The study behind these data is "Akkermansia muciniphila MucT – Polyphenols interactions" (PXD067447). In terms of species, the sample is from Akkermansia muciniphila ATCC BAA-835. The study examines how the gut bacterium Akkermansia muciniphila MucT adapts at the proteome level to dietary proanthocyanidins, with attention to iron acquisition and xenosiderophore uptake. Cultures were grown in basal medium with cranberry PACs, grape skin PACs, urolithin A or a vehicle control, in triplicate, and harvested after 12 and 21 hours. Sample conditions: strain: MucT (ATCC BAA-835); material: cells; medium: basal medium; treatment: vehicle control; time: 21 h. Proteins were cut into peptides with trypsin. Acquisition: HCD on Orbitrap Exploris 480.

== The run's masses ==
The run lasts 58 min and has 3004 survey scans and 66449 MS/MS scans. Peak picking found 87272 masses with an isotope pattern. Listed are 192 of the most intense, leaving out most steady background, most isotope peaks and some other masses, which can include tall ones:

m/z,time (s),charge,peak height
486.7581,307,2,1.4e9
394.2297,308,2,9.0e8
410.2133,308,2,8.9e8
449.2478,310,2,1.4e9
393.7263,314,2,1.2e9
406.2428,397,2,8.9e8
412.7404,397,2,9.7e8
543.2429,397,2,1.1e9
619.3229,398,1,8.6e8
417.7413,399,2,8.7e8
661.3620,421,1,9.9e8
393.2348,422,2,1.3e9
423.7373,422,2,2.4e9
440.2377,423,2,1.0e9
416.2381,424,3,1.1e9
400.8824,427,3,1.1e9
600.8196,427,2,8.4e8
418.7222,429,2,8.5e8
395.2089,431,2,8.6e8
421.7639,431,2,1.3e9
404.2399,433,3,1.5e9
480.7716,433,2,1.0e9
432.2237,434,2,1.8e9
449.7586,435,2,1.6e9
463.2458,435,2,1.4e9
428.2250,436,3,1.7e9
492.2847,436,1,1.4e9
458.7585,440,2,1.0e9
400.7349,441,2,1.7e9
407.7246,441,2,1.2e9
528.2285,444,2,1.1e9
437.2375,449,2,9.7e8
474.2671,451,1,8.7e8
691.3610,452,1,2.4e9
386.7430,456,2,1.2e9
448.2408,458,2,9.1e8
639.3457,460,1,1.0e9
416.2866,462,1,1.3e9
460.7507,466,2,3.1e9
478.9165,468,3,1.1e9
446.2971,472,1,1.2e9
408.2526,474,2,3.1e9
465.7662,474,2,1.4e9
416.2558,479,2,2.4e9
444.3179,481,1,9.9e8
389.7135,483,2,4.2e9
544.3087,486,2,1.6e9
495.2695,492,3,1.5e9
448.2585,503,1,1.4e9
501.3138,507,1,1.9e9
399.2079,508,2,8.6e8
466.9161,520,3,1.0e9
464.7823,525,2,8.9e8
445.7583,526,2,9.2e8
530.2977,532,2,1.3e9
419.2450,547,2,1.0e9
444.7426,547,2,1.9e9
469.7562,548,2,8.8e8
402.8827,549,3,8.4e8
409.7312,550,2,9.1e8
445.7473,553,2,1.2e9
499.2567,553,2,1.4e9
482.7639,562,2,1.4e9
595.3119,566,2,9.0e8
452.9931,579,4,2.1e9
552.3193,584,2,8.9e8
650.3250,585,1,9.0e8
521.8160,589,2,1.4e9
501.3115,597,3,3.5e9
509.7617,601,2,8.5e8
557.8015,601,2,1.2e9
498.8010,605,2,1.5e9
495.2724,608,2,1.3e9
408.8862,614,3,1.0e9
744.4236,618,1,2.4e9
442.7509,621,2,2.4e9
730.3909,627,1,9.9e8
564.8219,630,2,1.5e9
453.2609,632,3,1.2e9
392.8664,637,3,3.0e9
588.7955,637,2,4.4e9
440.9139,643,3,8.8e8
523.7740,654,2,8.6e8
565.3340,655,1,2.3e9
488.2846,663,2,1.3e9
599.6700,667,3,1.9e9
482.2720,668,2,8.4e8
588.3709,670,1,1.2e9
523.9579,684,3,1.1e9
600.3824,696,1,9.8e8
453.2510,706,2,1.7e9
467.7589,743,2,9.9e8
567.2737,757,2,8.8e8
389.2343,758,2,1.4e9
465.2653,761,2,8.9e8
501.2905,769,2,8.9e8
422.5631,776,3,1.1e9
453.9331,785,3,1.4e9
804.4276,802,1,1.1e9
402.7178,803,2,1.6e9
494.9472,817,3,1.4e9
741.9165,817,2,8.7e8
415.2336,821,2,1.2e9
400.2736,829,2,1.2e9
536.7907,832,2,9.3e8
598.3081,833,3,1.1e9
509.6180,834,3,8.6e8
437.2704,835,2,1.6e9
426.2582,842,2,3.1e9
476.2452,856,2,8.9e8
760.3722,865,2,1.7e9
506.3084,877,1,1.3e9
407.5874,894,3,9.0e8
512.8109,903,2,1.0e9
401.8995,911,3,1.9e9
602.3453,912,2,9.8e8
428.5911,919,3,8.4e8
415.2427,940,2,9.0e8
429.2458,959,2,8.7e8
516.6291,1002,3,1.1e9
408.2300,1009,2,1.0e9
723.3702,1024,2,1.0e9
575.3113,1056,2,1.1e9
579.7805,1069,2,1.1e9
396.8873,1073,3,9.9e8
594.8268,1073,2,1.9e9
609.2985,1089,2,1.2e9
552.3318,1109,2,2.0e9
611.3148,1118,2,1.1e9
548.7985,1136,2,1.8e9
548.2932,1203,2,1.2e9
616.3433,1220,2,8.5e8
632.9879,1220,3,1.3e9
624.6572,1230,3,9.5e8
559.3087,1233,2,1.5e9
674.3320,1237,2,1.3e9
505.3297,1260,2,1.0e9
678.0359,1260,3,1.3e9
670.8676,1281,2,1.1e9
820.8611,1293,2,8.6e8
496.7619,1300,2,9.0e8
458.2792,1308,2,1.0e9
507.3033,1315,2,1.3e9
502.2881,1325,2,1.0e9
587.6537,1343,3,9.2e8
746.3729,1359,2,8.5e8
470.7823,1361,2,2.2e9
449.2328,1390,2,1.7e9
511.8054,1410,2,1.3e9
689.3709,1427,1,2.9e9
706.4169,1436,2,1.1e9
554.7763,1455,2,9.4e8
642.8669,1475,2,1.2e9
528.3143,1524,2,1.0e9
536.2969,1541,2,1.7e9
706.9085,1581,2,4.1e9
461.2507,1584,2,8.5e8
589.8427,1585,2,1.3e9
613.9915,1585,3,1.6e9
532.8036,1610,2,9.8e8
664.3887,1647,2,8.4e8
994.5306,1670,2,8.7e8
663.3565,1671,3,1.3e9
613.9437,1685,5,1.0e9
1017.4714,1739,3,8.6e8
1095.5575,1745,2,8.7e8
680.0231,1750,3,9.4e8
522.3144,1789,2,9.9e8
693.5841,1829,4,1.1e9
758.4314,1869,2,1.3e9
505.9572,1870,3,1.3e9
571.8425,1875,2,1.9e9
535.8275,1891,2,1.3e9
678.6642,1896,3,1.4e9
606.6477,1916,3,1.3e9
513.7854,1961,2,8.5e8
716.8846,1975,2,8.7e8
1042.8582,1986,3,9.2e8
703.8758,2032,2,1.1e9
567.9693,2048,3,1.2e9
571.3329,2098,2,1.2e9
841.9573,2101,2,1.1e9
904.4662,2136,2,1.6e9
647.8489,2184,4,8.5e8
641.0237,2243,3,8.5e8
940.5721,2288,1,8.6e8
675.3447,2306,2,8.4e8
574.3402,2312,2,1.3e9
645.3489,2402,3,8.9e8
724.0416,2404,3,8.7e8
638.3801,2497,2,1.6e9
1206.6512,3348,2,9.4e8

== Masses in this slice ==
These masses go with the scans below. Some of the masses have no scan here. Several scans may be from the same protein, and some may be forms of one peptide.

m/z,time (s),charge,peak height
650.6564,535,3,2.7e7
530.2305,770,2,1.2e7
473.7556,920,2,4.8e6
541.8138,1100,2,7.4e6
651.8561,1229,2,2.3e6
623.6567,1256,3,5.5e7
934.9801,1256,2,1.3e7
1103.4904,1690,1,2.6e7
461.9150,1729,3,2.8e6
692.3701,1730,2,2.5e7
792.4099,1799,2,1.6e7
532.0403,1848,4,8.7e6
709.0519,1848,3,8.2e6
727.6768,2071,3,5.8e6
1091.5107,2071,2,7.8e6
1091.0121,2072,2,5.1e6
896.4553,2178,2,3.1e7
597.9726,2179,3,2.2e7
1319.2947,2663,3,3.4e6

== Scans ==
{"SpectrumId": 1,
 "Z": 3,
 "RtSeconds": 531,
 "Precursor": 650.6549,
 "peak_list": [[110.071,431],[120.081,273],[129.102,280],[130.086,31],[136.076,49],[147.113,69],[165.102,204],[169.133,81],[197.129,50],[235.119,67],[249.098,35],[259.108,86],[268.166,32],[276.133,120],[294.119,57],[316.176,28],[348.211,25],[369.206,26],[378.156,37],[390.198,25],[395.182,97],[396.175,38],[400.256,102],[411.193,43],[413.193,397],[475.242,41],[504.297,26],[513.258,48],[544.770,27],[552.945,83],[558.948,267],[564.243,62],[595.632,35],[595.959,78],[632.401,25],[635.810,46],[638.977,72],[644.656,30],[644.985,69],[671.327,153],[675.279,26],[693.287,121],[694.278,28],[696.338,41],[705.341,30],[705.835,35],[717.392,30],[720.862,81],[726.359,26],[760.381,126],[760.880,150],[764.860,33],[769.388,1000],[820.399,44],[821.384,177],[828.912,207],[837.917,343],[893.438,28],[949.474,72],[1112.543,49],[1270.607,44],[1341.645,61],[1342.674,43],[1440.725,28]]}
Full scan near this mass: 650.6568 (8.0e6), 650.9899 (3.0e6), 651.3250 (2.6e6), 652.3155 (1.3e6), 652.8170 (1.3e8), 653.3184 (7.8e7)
Peak assignments: no assignments
What it could be: unknown

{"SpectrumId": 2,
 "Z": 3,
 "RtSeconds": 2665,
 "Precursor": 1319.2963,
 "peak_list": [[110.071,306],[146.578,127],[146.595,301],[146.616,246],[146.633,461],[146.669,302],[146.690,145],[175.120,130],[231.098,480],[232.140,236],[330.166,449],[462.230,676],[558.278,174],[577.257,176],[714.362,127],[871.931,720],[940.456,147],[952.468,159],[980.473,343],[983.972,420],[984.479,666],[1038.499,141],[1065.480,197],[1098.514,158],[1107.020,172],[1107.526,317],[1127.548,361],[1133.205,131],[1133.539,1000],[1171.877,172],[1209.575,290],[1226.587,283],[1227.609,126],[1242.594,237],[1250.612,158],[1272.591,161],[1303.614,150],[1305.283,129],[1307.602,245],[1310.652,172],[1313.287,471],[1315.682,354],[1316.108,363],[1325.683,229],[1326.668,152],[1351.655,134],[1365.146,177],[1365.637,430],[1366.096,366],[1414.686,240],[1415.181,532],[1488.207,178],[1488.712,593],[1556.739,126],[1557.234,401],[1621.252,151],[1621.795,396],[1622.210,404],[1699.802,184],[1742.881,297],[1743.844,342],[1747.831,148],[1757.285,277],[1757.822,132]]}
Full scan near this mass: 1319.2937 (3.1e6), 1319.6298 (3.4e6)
Peak assignments: no assignments
What it could be: unknown

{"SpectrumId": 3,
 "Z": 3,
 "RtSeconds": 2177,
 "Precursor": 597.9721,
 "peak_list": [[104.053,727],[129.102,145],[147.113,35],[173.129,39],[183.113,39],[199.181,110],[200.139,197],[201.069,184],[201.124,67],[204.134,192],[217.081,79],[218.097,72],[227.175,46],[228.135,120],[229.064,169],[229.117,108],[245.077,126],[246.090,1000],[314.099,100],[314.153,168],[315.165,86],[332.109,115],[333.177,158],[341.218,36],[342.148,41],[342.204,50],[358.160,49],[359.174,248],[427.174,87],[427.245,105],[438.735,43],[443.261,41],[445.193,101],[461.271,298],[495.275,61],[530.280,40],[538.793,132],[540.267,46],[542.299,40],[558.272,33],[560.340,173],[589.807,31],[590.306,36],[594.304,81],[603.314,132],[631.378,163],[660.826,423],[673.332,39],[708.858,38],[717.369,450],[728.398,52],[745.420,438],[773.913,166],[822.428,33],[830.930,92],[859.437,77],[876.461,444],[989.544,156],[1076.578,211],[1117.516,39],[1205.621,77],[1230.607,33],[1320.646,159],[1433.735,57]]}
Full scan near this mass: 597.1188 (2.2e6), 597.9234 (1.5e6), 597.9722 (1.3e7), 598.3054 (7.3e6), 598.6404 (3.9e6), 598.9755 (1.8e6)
Peak assignments:
1320.646,y11
660.826,y11++
1433.735,y12 +I
717.369,y12++
830.930,y15++ +AGV
359.174,b4
708.858,y12-NH3++
228.135,int AGV
341.218,int AGVI
342.204,int VIE
104.053,immonium M
What it could be:
- MAGVIERNGSWTAIMR [low, 60%]
Source protein: Tyr recombinase domain-containing protein (CXU22_03590, A0A2N8HF39), if the peptide is right

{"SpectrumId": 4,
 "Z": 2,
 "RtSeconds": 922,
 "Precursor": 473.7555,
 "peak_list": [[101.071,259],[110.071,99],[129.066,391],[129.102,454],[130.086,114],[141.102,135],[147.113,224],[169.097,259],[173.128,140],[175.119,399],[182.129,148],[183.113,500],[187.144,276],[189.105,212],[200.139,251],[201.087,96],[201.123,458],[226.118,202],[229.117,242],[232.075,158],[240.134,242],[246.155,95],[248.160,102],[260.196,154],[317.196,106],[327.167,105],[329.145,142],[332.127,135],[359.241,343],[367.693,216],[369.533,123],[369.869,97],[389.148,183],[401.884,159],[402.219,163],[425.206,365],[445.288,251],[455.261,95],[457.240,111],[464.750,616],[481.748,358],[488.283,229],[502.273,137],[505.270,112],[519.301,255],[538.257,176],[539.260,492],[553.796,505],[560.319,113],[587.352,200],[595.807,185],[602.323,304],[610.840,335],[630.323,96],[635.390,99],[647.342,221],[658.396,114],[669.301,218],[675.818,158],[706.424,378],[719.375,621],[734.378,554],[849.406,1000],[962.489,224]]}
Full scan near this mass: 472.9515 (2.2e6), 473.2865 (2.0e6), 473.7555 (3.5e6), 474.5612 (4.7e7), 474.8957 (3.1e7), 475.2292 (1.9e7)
Peak assignments:
147.113,y1 +K
260.196,y2 +L
519.301,y4 +QM
719.375,y6 +AE
129.102,y1-H2O
130.086,y1-NH3
502.273,y4-NH3
630.323,y5-H2O
538.257,b5-H2O
669.301,b6-H2O
101.071,a1
200.139,a2
464.750,precursor-H2O++
What it could be:
- QVAEQMLK [high, 98%]
Source protein: Peptidase membrane zinc metallopeptidase putative (Amuc_0894, B2UQJ2)
Looks chimeric with: AGCLDIDSSDKAAR, charge 3, m/z 474.56; its peaks: b2 129.066, y1 175.119, b3 232.075, y2 246.155, y4 445.288, y7 734.378, y8 849.406, y9 962.489

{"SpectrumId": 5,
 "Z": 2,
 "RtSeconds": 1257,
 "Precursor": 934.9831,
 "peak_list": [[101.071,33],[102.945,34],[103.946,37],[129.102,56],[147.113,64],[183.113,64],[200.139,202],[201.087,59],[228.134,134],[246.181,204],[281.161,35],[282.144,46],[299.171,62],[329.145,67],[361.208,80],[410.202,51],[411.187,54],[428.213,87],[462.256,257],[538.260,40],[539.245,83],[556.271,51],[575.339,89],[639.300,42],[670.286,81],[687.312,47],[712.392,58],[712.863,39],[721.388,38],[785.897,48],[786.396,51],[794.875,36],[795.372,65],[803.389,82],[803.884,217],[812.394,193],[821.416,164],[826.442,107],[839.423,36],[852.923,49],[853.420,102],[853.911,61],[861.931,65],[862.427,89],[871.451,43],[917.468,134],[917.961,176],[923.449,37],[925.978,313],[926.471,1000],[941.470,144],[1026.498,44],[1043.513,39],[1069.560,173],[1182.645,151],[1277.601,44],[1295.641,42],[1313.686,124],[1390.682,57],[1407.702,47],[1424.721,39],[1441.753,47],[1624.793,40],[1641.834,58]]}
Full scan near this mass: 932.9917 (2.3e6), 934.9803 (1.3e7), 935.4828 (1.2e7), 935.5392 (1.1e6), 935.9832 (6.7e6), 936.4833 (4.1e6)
Relative to scan 4, the neutral mass is about 922.46 Da heavier. The peaks in common include that scan's y1. Shifted by that mass: that scan's y2 to 1182.645 (y10 here), y4 to 1441.753 (y12 here), y6 to 1641.834 (y14 here).
Peak assignments:
147.113,y1 +K
246.181,y2 +V
361.208,y3 +D
462.256,y4 +T
575.339,y5 +I
712.392,y6 +H
826.442,y7 +N
941.470,y8 +D
1069.560,y9 +K
1182.645,y10 +L
1313.686,y11 +M
1441.753,y12 +Q
785.897,y13++ +E
1641.834,y14 +A
821.416,y14++
228.134,b2 +QV
299.171,b3 +A
428.213,b4 +E
556.271,b5 +Q
687.312,b6 +M
1043.513,b9 +LKD
1407.702,b12 +NHI
812.394,b14++ +TD
861.931,b15++ +V
129.102,y1-H2O
923.449,y8-H2O
1424.721,y12-NH3
712.863,y12-NH3++
1624.793,y14-NH3
281.161,b3-H2O
282.144,b3-NH3
410.202,b4-H2O
411.187,b4-NH3
538.260,b5-H2O
539.245,b5-NH3
670.286,b6-NH3
1026.498,b9-NH3
1277.601,b11-NH3
639.300,b11-NH3++
1390.682,b12-NH3
803.389,b14-H2O++
803.884,b14-NH3++
852.923,b15-H2O++
853.420,b15-NH3++
101.071,a1
200.139,a2
925.978,precursor-H2O++
926.471,precursor-NH3++
201.087,int AE
329.145,int AEQ
786.396,y13++ isotope
862.427,b15++ isotope
What it could be:
- QVAEQMLKDNHITDVK [high, 99%]
Source protein: Peptidase membrane zinc metallopeptidase putative (Amuc_0894, B2UQJ2)

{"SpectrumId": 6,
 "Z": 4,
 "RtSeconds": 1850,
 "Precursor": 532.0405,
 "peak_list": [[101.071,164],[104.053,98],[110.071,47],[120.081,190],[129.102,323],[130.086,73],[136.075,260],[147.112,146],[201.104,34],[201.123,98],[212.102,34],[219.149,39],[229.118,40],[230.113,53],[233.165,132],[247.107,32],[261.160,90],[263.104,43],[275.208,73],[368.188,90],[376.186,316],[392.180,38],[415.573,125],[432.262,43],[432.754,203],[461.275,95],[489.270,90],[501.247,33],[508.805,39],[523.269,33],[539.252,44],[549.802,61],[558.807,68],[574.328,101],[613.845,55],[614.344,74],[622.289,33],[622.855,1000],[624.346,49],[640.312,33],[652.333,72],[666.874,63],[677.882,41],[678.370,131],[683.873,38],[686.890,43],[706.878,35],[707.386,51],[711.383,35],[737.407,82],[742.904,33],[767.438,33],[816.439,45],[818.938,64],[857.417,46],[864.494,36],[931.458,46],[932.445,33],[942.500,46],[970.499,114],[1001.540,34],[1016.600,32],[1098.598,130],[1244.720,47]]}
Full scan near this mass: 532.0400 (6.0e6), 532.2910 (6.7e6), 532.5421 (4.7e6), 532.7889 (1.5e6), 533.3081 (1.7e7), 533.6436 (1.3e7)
Peak assignments:
147.112,y1 +K
275.208,y2 +K
1016.600,y8
508.805,y8++
574.328,y9++ +M
622.855,y10++ +P
415.573,y10+++
686.890,y11++ +Q
737.407,y12++ +T
818.938,y13++ +Y
261.160,b2 +IF
376.186,b3 +D
489.270,b4 +I
652.333,b5 +Y
129.102,y1-H2O
130.086,y1-NH3
613.845,y10-H2O++
614.344,y10-NH3++
677.882,y11-H2O++
678.370,y11-NH3++
233.165,a2
461.275,a4
201.123,int DI-CO
212.102,int TQ-H2O
229.118,int DI
230.113,int TQ
263.104,int FD
392.180,int DIY
539.252,int FDIY
101.071,immonium Q
104.053,immonium M
120.081,immonium F
136.075,immonium Y
What it could be:
- IFDIYTQPMELRETIKK [high, 99%]
Source protein: Type I phosphodiesterase/nucleotide pyrophosphatase (Amuc_0396, B2UNC3)

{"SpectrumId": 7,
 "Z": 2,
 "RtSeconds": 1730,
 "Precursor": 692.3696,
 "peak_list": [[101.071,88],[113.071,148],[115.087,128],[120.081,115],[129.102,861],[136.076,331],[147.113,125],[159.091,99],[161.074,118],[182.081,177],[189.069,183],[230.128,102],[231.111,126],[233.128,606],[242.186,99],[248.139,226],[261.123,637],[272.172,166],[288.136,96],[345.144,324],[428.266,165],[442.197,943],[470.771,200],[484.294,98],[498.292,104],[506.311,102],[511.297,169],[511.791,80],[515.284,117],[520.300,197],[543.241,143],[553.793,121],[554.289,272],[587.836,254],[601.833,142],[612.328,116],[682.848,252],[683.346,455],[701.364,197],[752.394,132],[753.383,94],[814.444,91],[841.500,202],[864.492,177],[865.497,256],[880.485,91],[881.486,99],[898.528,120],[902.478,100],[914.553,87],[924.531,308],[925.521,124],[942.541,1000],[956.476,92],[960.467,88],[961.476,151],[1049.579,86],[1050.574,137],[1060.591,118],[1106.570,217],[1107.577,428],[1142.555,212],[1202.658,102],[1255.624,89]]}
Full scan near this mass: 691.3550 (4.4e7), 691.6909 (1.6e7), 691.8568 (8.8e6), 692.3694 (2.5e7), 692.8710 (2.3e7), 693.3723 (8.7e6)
Peak assignments:
182.081,y1 +Y
345.144,y2 +Y
442.197,y3 +P
543.241,y4 +T
956.476,y8
1142.555,y9 +W
242.186,b2 +KL
428.266,b3 +W
841.500,b7
942.541,b8 +T
520.300,b9++ +P
1202.658,b10 +Y
601.833,b10++
924.531,b8-H2O
925.521,b8-NH3
511.297,b9-H2O++
511.791,b9-NH3++
136.076,immonium Y
159.091,immonium W
What it could be:
- KLWKDGLTPYY [high, 99%]
Source protein: Phosphoribosylformylglycinamidine synthase subunit PurL (purL, B2UP02)

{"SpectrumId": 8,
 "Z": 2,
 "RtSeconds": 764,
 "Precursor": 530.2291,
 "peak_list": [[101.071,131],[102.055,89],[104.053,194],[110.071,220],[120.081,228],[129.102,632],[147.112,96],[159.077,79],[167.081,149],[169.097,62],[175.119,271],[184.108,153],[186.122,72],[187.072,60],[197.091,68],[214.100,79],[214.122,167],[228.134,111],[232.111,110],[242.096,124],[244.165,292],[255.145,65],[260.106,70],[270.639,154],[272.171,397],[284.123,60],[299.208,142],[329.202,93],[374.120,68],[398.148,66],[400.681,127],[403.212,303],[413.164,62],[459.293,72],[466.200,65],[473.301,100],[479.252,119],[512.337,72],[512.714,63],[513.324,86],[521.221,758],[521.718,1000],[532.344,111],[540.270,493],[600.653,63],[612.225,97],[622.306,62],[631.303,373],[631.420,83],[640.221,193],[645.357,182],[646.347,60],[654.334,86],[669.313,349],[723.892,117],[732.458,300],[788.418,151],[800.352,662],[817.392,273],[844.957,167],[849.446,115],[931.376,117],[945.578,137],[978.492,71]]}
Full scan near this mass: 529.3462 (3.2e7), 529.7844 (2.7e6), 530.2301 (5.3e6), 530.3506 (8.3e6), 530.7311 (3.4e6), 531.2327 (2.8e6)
Peak assignments:
175.119,y1 +R
272.171,y2 +P
403.212,y3 +M
540.270,y4 +H
270.639,y4++
669.313,y5 +E
800.352,y6 +M
400.681,y6++
466.200,y7++ +M
260.106,b2 +QM
255.145,y2-NH3
242.096,b2-H2O
374.120,b3-NH3
640.221,b5-NH3
101.071,a1
232.111,a2
521.221,precursor-H2O++
521.718,precursor-NH3++
398.148,int MEH
102.055,immonium E
104.053,immonium M
110.071,immonium H
What it could be:
- QMMEHMPR [high, 99%]
Source protein: Type I phosphodiesterase/nucleotide pyrophosphatase (Amuc_0396, B2UNC3)
Looks chimeric with: VNNPGEEGFDASKPK, charge 3, m/z 530.26; its peaks: y1 147.112, y2 244.165, y4 459.293, y6 645.357, y8 849.446, y9 978.492

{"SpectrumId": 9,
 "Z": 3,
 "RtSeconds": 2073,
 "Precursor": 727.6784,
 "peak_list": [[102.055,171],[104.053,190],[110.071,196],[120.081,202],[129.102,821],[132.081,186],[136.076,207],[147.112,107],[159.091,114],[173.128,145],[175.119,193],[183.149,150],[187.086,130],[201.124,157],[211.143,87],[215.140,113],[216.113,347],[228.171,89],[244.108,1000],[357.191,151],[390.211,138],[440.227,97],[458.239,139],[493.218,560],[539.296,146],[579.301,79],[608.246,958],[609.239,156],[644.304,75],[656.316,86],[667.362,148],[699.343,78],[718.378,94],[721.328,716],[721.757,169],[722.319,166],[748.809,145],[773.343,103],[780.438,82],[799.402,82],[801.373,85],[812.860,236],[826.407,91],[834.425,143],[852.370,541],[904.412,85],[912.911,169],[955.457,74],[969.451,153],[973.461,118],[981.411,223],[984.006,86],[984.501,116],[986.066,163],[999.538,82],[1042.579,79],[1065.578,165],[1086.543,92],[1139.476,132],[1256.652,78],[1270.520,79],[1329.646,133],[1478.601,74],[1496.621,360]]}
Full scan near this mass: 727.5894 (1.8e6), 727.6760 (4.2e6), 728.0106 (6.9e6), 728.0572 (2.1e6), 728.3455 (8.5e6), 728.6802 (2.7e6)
Peak assignments:
175.119,y1 +R
390.211,y4 +GAS
493.218,y5 +C
608.246,y6 +D
721.328,y7 +L
852.370,y8 +M
981.411,y9 +E
1139.476,y11 +GT
1270.520,y12 +M
1496.621,y14 +PE
748.809,y14++
812.860,y15++ +K
912.911,y17++ +TV
969.451,y18++ +I
244.108,b2 +GW
357.191,b3 +I
458.239,b4 +T
1329.646,b12
1478.601,y14-H2O
904.412,y17-NH3++
440.227,b4-H2O
539.296,b5-H2O
656.316,b12-H2O++
216.113,a2
173.128,int TV-CO
201.124,int TV
215.140,int IT
228.171,int VK
102.055,immonium E
104.053,immonium M
159.091,immonium W
What it could be:
- GWITVKPEMGTEMLDCGASR [high, 99%]
Source protein: Type I phosphodiesterase/nucleotide pyrophosphatase (Amuc_0396, B2UNC3)

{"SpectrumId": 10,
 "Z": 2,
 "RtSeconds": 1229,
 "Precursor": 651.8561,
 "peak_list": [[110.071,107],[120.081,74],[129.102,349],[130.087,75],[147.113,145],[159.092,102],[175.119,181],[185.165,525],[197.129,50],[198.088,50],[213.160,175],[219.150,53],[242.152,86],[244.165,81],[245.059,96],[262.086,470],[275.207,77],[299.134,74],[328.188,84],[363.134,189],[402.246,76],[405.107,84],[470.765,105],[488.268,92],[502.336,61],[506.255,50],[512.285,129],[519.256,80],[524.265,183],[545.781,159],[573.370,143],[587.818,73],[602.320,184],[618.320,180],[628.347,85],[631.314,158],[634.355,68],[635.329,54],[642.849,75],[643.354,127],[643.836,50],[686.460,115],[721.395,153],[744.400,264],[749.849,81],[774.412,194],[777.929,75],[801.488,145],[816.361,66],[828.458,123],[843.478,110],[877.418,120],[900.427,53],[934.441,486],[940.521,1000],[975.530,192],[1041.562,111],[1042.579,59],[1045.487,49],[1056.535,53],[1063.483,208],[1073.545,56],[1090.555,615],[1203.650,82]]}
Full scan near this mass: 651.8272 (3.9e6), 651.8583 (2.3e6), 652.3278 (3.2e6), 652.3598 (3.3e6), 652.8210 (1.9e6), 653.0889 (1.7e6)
Peak assignments:
147.113,y1 +K
275.207,y2 +K
502.336,y4 +NL
573.370,y5 +A
686.460,y6 +I
801.488,y7 +D
975.530,y8 +C[+71.0371]
488.268,y8++
1090.555,y9 +D
545.781,y9++
1203.650,y10 +L
602.320,y10++
213.160,b2 +VL
328.188,b3 +D
129.102,y1-H2O
130.087,y1-NH3
185.165,a2
642.849,precursor-H2O++
405.107,int DC[+71.0371]D
What it could be:
- VLDC[+71.0371]DIANLKK [fairly high, 90%]
Source protein: Phosphoribosylformylglycinamidine synthase subunit PurL (purL, B2UP02)

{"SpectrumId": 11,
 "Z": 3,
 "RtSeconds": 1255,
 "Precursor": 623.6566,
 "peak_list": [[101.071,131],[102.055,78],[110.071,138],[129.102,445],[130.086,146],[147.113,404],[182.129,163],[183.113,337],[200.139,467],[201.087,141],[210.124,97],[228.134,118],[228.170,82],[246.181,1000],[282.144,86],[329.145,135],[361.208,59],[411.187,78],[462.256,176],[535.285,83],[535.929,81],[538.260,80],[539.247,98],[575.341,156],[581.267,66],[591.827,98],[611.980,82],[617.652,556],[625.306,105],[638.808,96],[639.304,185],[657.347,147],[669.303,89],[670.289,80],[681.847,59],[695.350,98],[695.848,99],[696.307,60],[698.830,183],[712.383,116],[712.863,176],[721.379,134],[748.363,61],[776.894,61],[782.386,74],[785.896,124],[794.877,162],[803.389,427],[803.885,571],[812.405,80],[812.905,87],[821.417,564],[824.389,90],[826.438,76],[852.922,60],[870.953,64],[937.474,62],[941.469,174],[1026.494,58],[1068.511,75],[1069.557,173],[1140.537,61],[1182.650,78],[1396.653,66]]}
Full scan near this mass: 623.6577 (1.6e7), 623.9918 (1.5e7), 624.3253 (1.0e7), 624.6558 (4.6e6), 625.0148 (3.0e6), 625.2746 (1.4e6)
Same neutral mass as scan 5, in a different charge state and at about the same time. Recurring here: scan 5's y4, y5, y7, y8, y9, y10, y13++ and y14++.
Peak assignments:
147.113,y1 +K
246.181,y2 +V
361.208,y3 +D
462.256,y4 +T
575.341,y5 +I
826.438,y7 +NH
941.469,y8 +D
1069.557,y9 +K
535.285,y9++
1182.650,y10 +L
591.827,y10++
657.347,y11++ +M
721.379,y12++ +Q
785.896,y13++ +E
821.417,y14++ +A
870.953,y15++ +V
228.134,b2 +QV
129.102,y1-H2O
130.086,y1-NH3
228.170,y2-H2O
712.863,y12-NH3++
776.894,y13-H2O++
812.905,y14-NH3++
210.124,b2-H2O
282.144,b3-NH3
411.187,b4-NH3
538.260,b5-H2O
539.247,b5-NH3
669.303,b6-H2O
670.289,b6-NH3
782.386,b7-H2O
1026.494,b9-NH3
1140.537,b10-NH3
638.808,b11-H2O++
639.304,b11-NH3++
695.350,b12-H2O++
695.848,b12-NH3++
803.389,b14-H2O++
803.885,b14-NH3++
852.922,b15-H2O++
101.071,a1
200.139,a2
617.652,precursor-H2O+++
201.087,int AE
329.145,int AEQ
102.055,immonium E
110.071,immonium H
What it could be:
- QVAEQMLKDNHITDVK [high, 99%]
Source protein: Peptidase membrane zinc metallopeptidase putative (Amuc_0894, B2UQJ2)

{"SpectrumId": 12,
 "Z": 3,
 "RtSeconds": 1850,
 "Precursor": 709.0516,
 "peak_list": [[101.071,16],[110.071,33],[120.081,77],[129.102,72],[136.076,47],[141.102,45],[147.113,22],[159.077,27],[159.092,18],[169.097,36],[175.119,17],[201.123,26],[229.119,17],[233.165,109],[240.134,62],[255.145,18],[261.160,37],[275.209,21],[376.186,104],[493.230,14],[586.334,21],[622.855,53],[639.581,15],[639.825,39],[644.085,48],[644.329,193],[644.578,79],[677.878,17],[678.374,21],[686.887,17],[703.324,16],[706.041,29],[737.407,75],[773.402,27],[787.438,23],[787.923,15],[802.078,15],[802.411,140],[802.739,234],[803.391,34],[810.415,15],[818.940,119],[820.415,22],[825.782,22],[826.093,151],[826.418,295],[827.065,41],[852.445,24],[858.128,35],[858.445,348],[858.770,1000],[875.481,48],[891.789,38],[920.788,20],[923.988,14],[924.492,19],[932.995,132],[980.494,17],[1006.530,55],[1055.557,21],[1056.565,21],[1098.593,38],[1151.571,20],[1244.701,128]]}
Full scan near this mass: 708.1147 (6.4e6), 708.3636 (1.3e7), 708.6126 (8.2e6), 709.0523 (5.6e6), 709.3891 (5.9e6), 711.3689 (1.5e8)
Same neutral mass as scan 6, at another charge and at about the same time. Shared peaks include scan 6's b2, b3, y1, y2, y10++, y11++, y12++ and y13++.
Peak assignments:
147.113,y1 +K
275.209,y2 +K
1244.701,y10
622.855,y10++
686.887,y11++ +Q
737.407,y12++ +T
818.940,y13++ +Y
875.481,y14++ +I
932.995,y15++ +D
1006.530,y16++ +F
261.160,b2 +IF
376.186,b3 +D
129.102,y1-H2O
677.878,y11-H2O++
678.374,y11-NH3++
923.988,y15-H2O++
233.165,a2
493.230,int DIYT
101.071,immonium Q
120.081,immonium F
136.076,immonium Y
924.492,y15-H2O++ isotope
What it could be:
- IFDIYTQPMELRETIKK [high, 99%]
Source protein: Type I phosphodiesterase/nucleotide pyrophosphatase (Amuc_0396, B2UNC3)

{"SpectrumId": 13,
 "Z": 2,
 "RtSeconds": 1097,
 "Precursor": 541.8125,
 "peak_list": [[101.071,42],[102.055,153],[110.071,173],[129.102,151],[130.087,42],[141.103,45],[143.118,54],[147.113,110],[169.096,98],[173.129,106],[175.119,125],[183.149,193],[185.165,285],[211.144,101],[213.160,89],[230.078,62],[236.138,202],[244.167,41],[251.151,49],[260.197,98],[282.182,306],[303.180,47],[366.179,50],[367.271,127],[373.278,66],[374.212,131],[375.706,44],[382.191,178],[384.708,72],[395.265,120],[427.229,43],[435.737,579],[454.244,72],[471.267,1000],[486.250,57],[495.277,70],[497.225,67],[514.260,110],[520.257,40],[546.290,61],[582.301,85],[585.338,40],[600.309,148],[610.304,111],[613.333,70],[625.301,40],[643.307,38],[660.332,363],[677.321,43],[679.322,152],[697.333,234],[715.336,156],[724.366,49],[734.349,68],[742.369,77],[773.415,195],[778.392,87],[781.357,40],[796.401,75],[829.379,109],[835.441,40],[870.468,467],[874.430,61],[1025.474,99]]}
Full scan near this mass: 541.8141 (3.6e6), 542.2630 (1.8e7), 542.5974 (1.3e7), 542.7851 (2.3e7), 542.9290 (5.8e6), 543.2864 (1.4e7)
Peak assignments:
147.113,y1 +K
546.290,y5
660.332,y6 +N
773.415,y7 +L
870.468,y8 +P
435.737,y8++
213.160,b2 +VI
129.102,y1-H2O
130.087,y1-NH3
643.307,y6-NH3
185.165,a2
101.071,immonium Q
What it could be:
- VIPLNGDQVK [high, 99%]
Source protein: Type I phosphodiesterase/nucleotide pyrophosphatase (Amuc_0396, B2UNC3)
Looks chimeric with: IMHLDSVNDEPAQR, charge 3, m/z 542.26; its peaks: y1 175.119, y2 303.180, y3 374.212, b3 382.191, y4 471.267, b4 495.277, y5 600.309, b5 610.304, b6 697.333, y6 715.336, b7 796.401, y7 829.379, b9 1025.474

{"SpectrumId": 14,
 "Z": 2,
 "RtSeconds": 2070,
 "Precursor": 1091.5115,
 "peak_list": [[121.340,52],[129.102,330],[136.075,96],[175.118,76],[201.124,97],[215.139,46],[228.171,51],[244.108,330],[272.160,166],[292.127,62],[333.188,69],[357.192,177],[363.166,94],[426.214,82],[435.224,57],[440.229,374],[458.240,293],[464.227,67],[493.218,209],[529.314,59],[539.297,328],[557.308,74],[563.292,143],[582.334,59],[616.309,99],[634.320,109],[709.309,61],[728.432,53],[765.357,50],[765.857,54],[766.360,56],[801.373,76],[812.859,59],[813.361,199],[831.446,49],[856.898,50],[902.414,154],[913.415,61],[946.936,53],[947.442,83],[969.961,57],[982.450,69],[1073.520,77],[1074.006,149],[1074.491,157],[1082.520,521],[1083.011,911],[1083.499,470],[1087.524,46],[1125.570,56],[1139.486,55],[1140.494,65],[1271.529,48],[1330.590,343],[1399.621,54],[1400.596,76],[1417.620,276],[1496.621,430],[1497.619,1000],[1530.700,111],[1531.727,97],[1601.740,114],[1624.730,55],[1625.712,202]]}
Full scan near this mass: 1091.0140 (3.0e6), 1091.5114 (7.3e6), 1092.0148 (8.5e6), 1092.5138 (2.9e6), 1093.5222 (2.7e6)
Peak assignments:
175.118,y1 +R
333.188,y3 +AS
493.218,y5 +CG
1139.486,y11
1496.621,y14 +PEM
812.859,y15++ +K
244.108,b2 +GW
357.192,b3 +I
458.240,b4 +T
557.308,b5 +V
440.229,b4-H2O
539.297,b5-H2O
529.314,a5
813.361,y15++ isotope
1140.494,y11 isotope
1497.619,y14 isotope
What it could be:
- GWITVKPEMGTEMLDCGASR at M+1 [fairly high, 90%]
Source protein: Type I phosphodiesterase/nucleotide pyrophosphatase (Amuc_0396, B2UNC3)

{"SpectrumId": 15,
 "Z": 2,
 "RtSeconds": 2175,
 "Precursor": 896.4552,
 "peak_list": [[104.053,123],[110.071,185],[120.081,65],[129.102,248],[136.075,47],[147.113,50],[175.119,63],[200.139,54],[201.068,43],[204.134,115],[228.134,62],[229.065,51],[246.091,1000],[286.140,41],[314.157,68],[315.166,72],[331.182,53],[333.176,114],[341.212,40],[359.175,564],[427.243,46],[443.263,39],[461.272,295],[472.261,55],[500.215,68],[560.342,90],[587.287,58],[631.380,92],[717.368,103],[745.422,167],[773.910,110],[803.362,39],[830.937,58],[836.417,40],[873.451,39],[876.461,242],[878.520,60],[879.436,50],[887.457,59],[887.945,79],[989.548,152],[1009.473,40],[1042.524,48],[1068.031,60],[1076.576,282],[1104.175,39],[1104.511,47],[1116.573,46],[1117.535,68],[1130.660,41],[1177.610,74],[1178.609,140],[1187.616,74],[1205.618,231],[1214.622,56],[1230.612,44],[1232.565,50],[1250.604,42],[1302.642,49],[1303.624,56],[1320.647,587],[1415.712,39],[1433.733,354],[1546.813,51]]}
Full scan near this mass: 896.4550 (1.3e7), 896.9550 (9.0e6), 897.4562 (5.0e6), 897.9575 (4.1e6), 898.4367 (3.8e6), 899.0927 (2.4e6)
Peak assignments:
175.119,y1 +R
1320.647,y11
1433.733,y12 +I
717.368,y12++
830.937,y15++ +AGV
359.175,b4
472.261,b5 +I
1303.624,y11-NH3
1415.712,y12-H2O
331.182,a4
887.945,precursor-NH3++
228.134,int AGV
104.053,immonium M
What it could be:
- MAGVIERNGSWTAIMR [fairly high, 90%]
Source protein: Tyr recombinase domain-containing protein (CXU22_03590, A0A2N8HF39)

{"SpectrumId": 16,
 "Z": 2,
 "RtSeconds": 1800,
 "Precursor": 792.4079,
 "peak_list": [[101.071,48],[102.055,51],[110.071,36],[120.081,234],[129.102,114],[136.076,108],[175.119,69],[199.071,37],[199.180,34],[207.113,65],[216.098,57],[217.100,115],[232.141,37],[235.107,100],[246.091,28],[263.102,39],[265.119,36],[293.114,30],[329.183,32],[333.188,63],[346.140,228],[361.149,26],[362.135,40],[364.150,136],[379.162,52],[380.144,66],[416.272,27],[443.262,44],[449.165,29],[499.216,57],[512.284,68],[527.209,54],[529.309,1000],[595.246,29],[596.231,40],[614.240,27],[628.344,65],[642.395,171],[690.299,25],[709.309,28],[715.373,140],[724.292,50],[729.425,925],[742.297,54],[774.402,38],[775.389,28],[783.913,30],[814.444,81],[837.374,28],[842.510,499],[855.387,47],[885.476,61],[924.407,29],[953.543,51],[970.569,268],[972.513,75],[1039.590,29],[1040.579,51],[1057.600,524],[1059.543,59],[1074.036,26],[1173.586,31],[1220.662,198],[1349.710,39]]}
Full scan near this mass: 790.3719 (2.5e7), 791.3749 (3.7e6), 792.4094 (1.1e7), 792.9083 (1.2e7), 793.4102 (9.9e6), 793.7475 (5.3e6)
Peak assignments:
175.119,y1 +R
232.141,y2 +G
333.188,y3 +T
529.309,y5 +PV
642.395,y6 +I
729.425,y7 +S
842.510,y8 +I
970.569,y9 +Q
1057.600,y10 +S
1220.662,y11 +Y
1349.710,y12 +E
235.107,b2 +FS
364.150,b3 +E
527.209,b4 +Y
614.240,b5 +S
742.297,b6 +Q
855.387,b7 +I
512.284,y5-NH3
953.543,y9-NH3
1039.590,y10-H2O
1040.579,y10-NH3
217.100,b2-H2O
346.140,b3-H2O
596.231,b5-H2O
724.292,b6-H2O
837.374,b7-H2O
924.407,b8-H2O
207.113,a2
499.216,a4
216.098,int SQ
265.119,int EY-CO
293.114,int EY
329.183,int SQI
361.149,int YSQ-H2O
362.135,int SEY-H2O
379.162,int YSQ
380.144,int SEY
101.071,immonium Q
102.055,immonium E
120.081,immonium F
136.076,immonium Y
What it could be:
- FSEYSQISIPVTGR [high, 99%]
Source protein: Peptidase membrane zinc metallopeptidase putative (Amuc_0894, B2UQJ2)
Looks chimeric with: FDFNSSAVSPDQLR, charge 2, m/z 791.88; its peaks: b2 263.102, y5 628.344, y6 715.373, y7 814.444, y8 885.476, y9 972.513, y10 1059.543, y11 1173.586

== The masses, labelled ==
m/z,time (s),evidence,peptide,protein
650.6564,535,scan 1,unassigned,-
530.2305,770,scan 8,QMMEHMPR,Type I phosphodiesterase/nucleotide pyrophosphatase (B2UNC3)
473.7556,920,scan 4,QVAEQMLK,Peptidase membrane zinc metallopeptidase putative (B2UQJ2)
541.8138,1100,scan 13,VIPLNGDQVK,Type I phosphodiesterase/nucleotide pyrophosphatase (B2UNC3)
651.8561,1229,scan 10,VLDC[+71.0371]DIANLKK,purL
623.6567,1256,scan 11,QVAEQMLKDNHITDVK,Peptidase membrane zinc metallopeptidase putative (B2UQJ2)
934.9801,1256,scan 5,QVAEQMLKDNHITDVK,Peptidase membrane zinc metallopeptidase putative (B2UQJ2)
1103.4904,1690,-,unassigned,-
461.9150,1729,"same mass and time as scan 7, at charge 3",KLWKDGLTPYY,purL
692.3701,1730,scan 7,KLWKDGLTPYY,purL
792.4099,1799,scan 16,FSEYSQISIPVTGR,Peptidase membrane zinc metallopeptidase putative (B2UQJ2)
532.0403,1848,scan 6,IFDIYTQPMELRETIKK,Type I phosphodiesterase/nucleotide pyrophosphatase (B2UNC3)
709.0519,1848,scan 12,IFDIYTQPMELRETIKK,Type I phosphodiesterase/nucleotide pyrophosphatase (B2UNC3)
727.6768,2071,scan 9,GWITVKPEMGTEMLDCGASR,Type I phosphodiesterase/nucleotide pyrophosphatase (B2UNC3)
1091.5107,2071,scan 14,GWITVKPEMGTEMLDCGASR at M+1,Type I phosphodiesterase/nucleotide pyrophosphatase (B2UNC3)
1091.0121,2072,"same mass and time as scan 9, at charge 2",GWITVKPEMGTEMLDCGASR,Type I phosphodiesterase/nucleotide pyrophosphatase (B2UNC3)
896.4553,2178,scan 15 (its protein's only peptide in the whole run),MAGVIERNGSWTAIMR,Tyr recombinase domain-containing protein (A0A2N8HF39) (rests on one peptide)
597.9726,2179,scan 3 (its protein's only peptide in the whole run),MAGVIERNGSWTAIMR (uncertain),"Tyr recombinase domain-containing protein (A0A2N8HF39), if the peptide is right (rests on one peptide)"
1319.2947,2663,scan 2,unassigned,-

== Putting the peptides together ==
- Scans 4, 5, 11 and 16: 3 peptides of Peptidase membrane zinc metallopeptidase putative (Amuc_0894, B2UQJ2). These scans cover residues 50-79 of its 252 residues.
- Scans 6, 8, 9, 12, 13 and 14: 4 peptides of Type I phosphodiesterase/nucleotide pyrophosphatase (Amuc_0396, B2UNC3). These scans cover residues 31-38, 149-165, 275-294 and 420-429 of its 471 residues.
- Scans 7 and 10: 2 peptides of Phosphoribosylformylglycinamidine synthase subunit PurL (purL, B2UP02). These scans cover residues 780-800 of its 800 residues.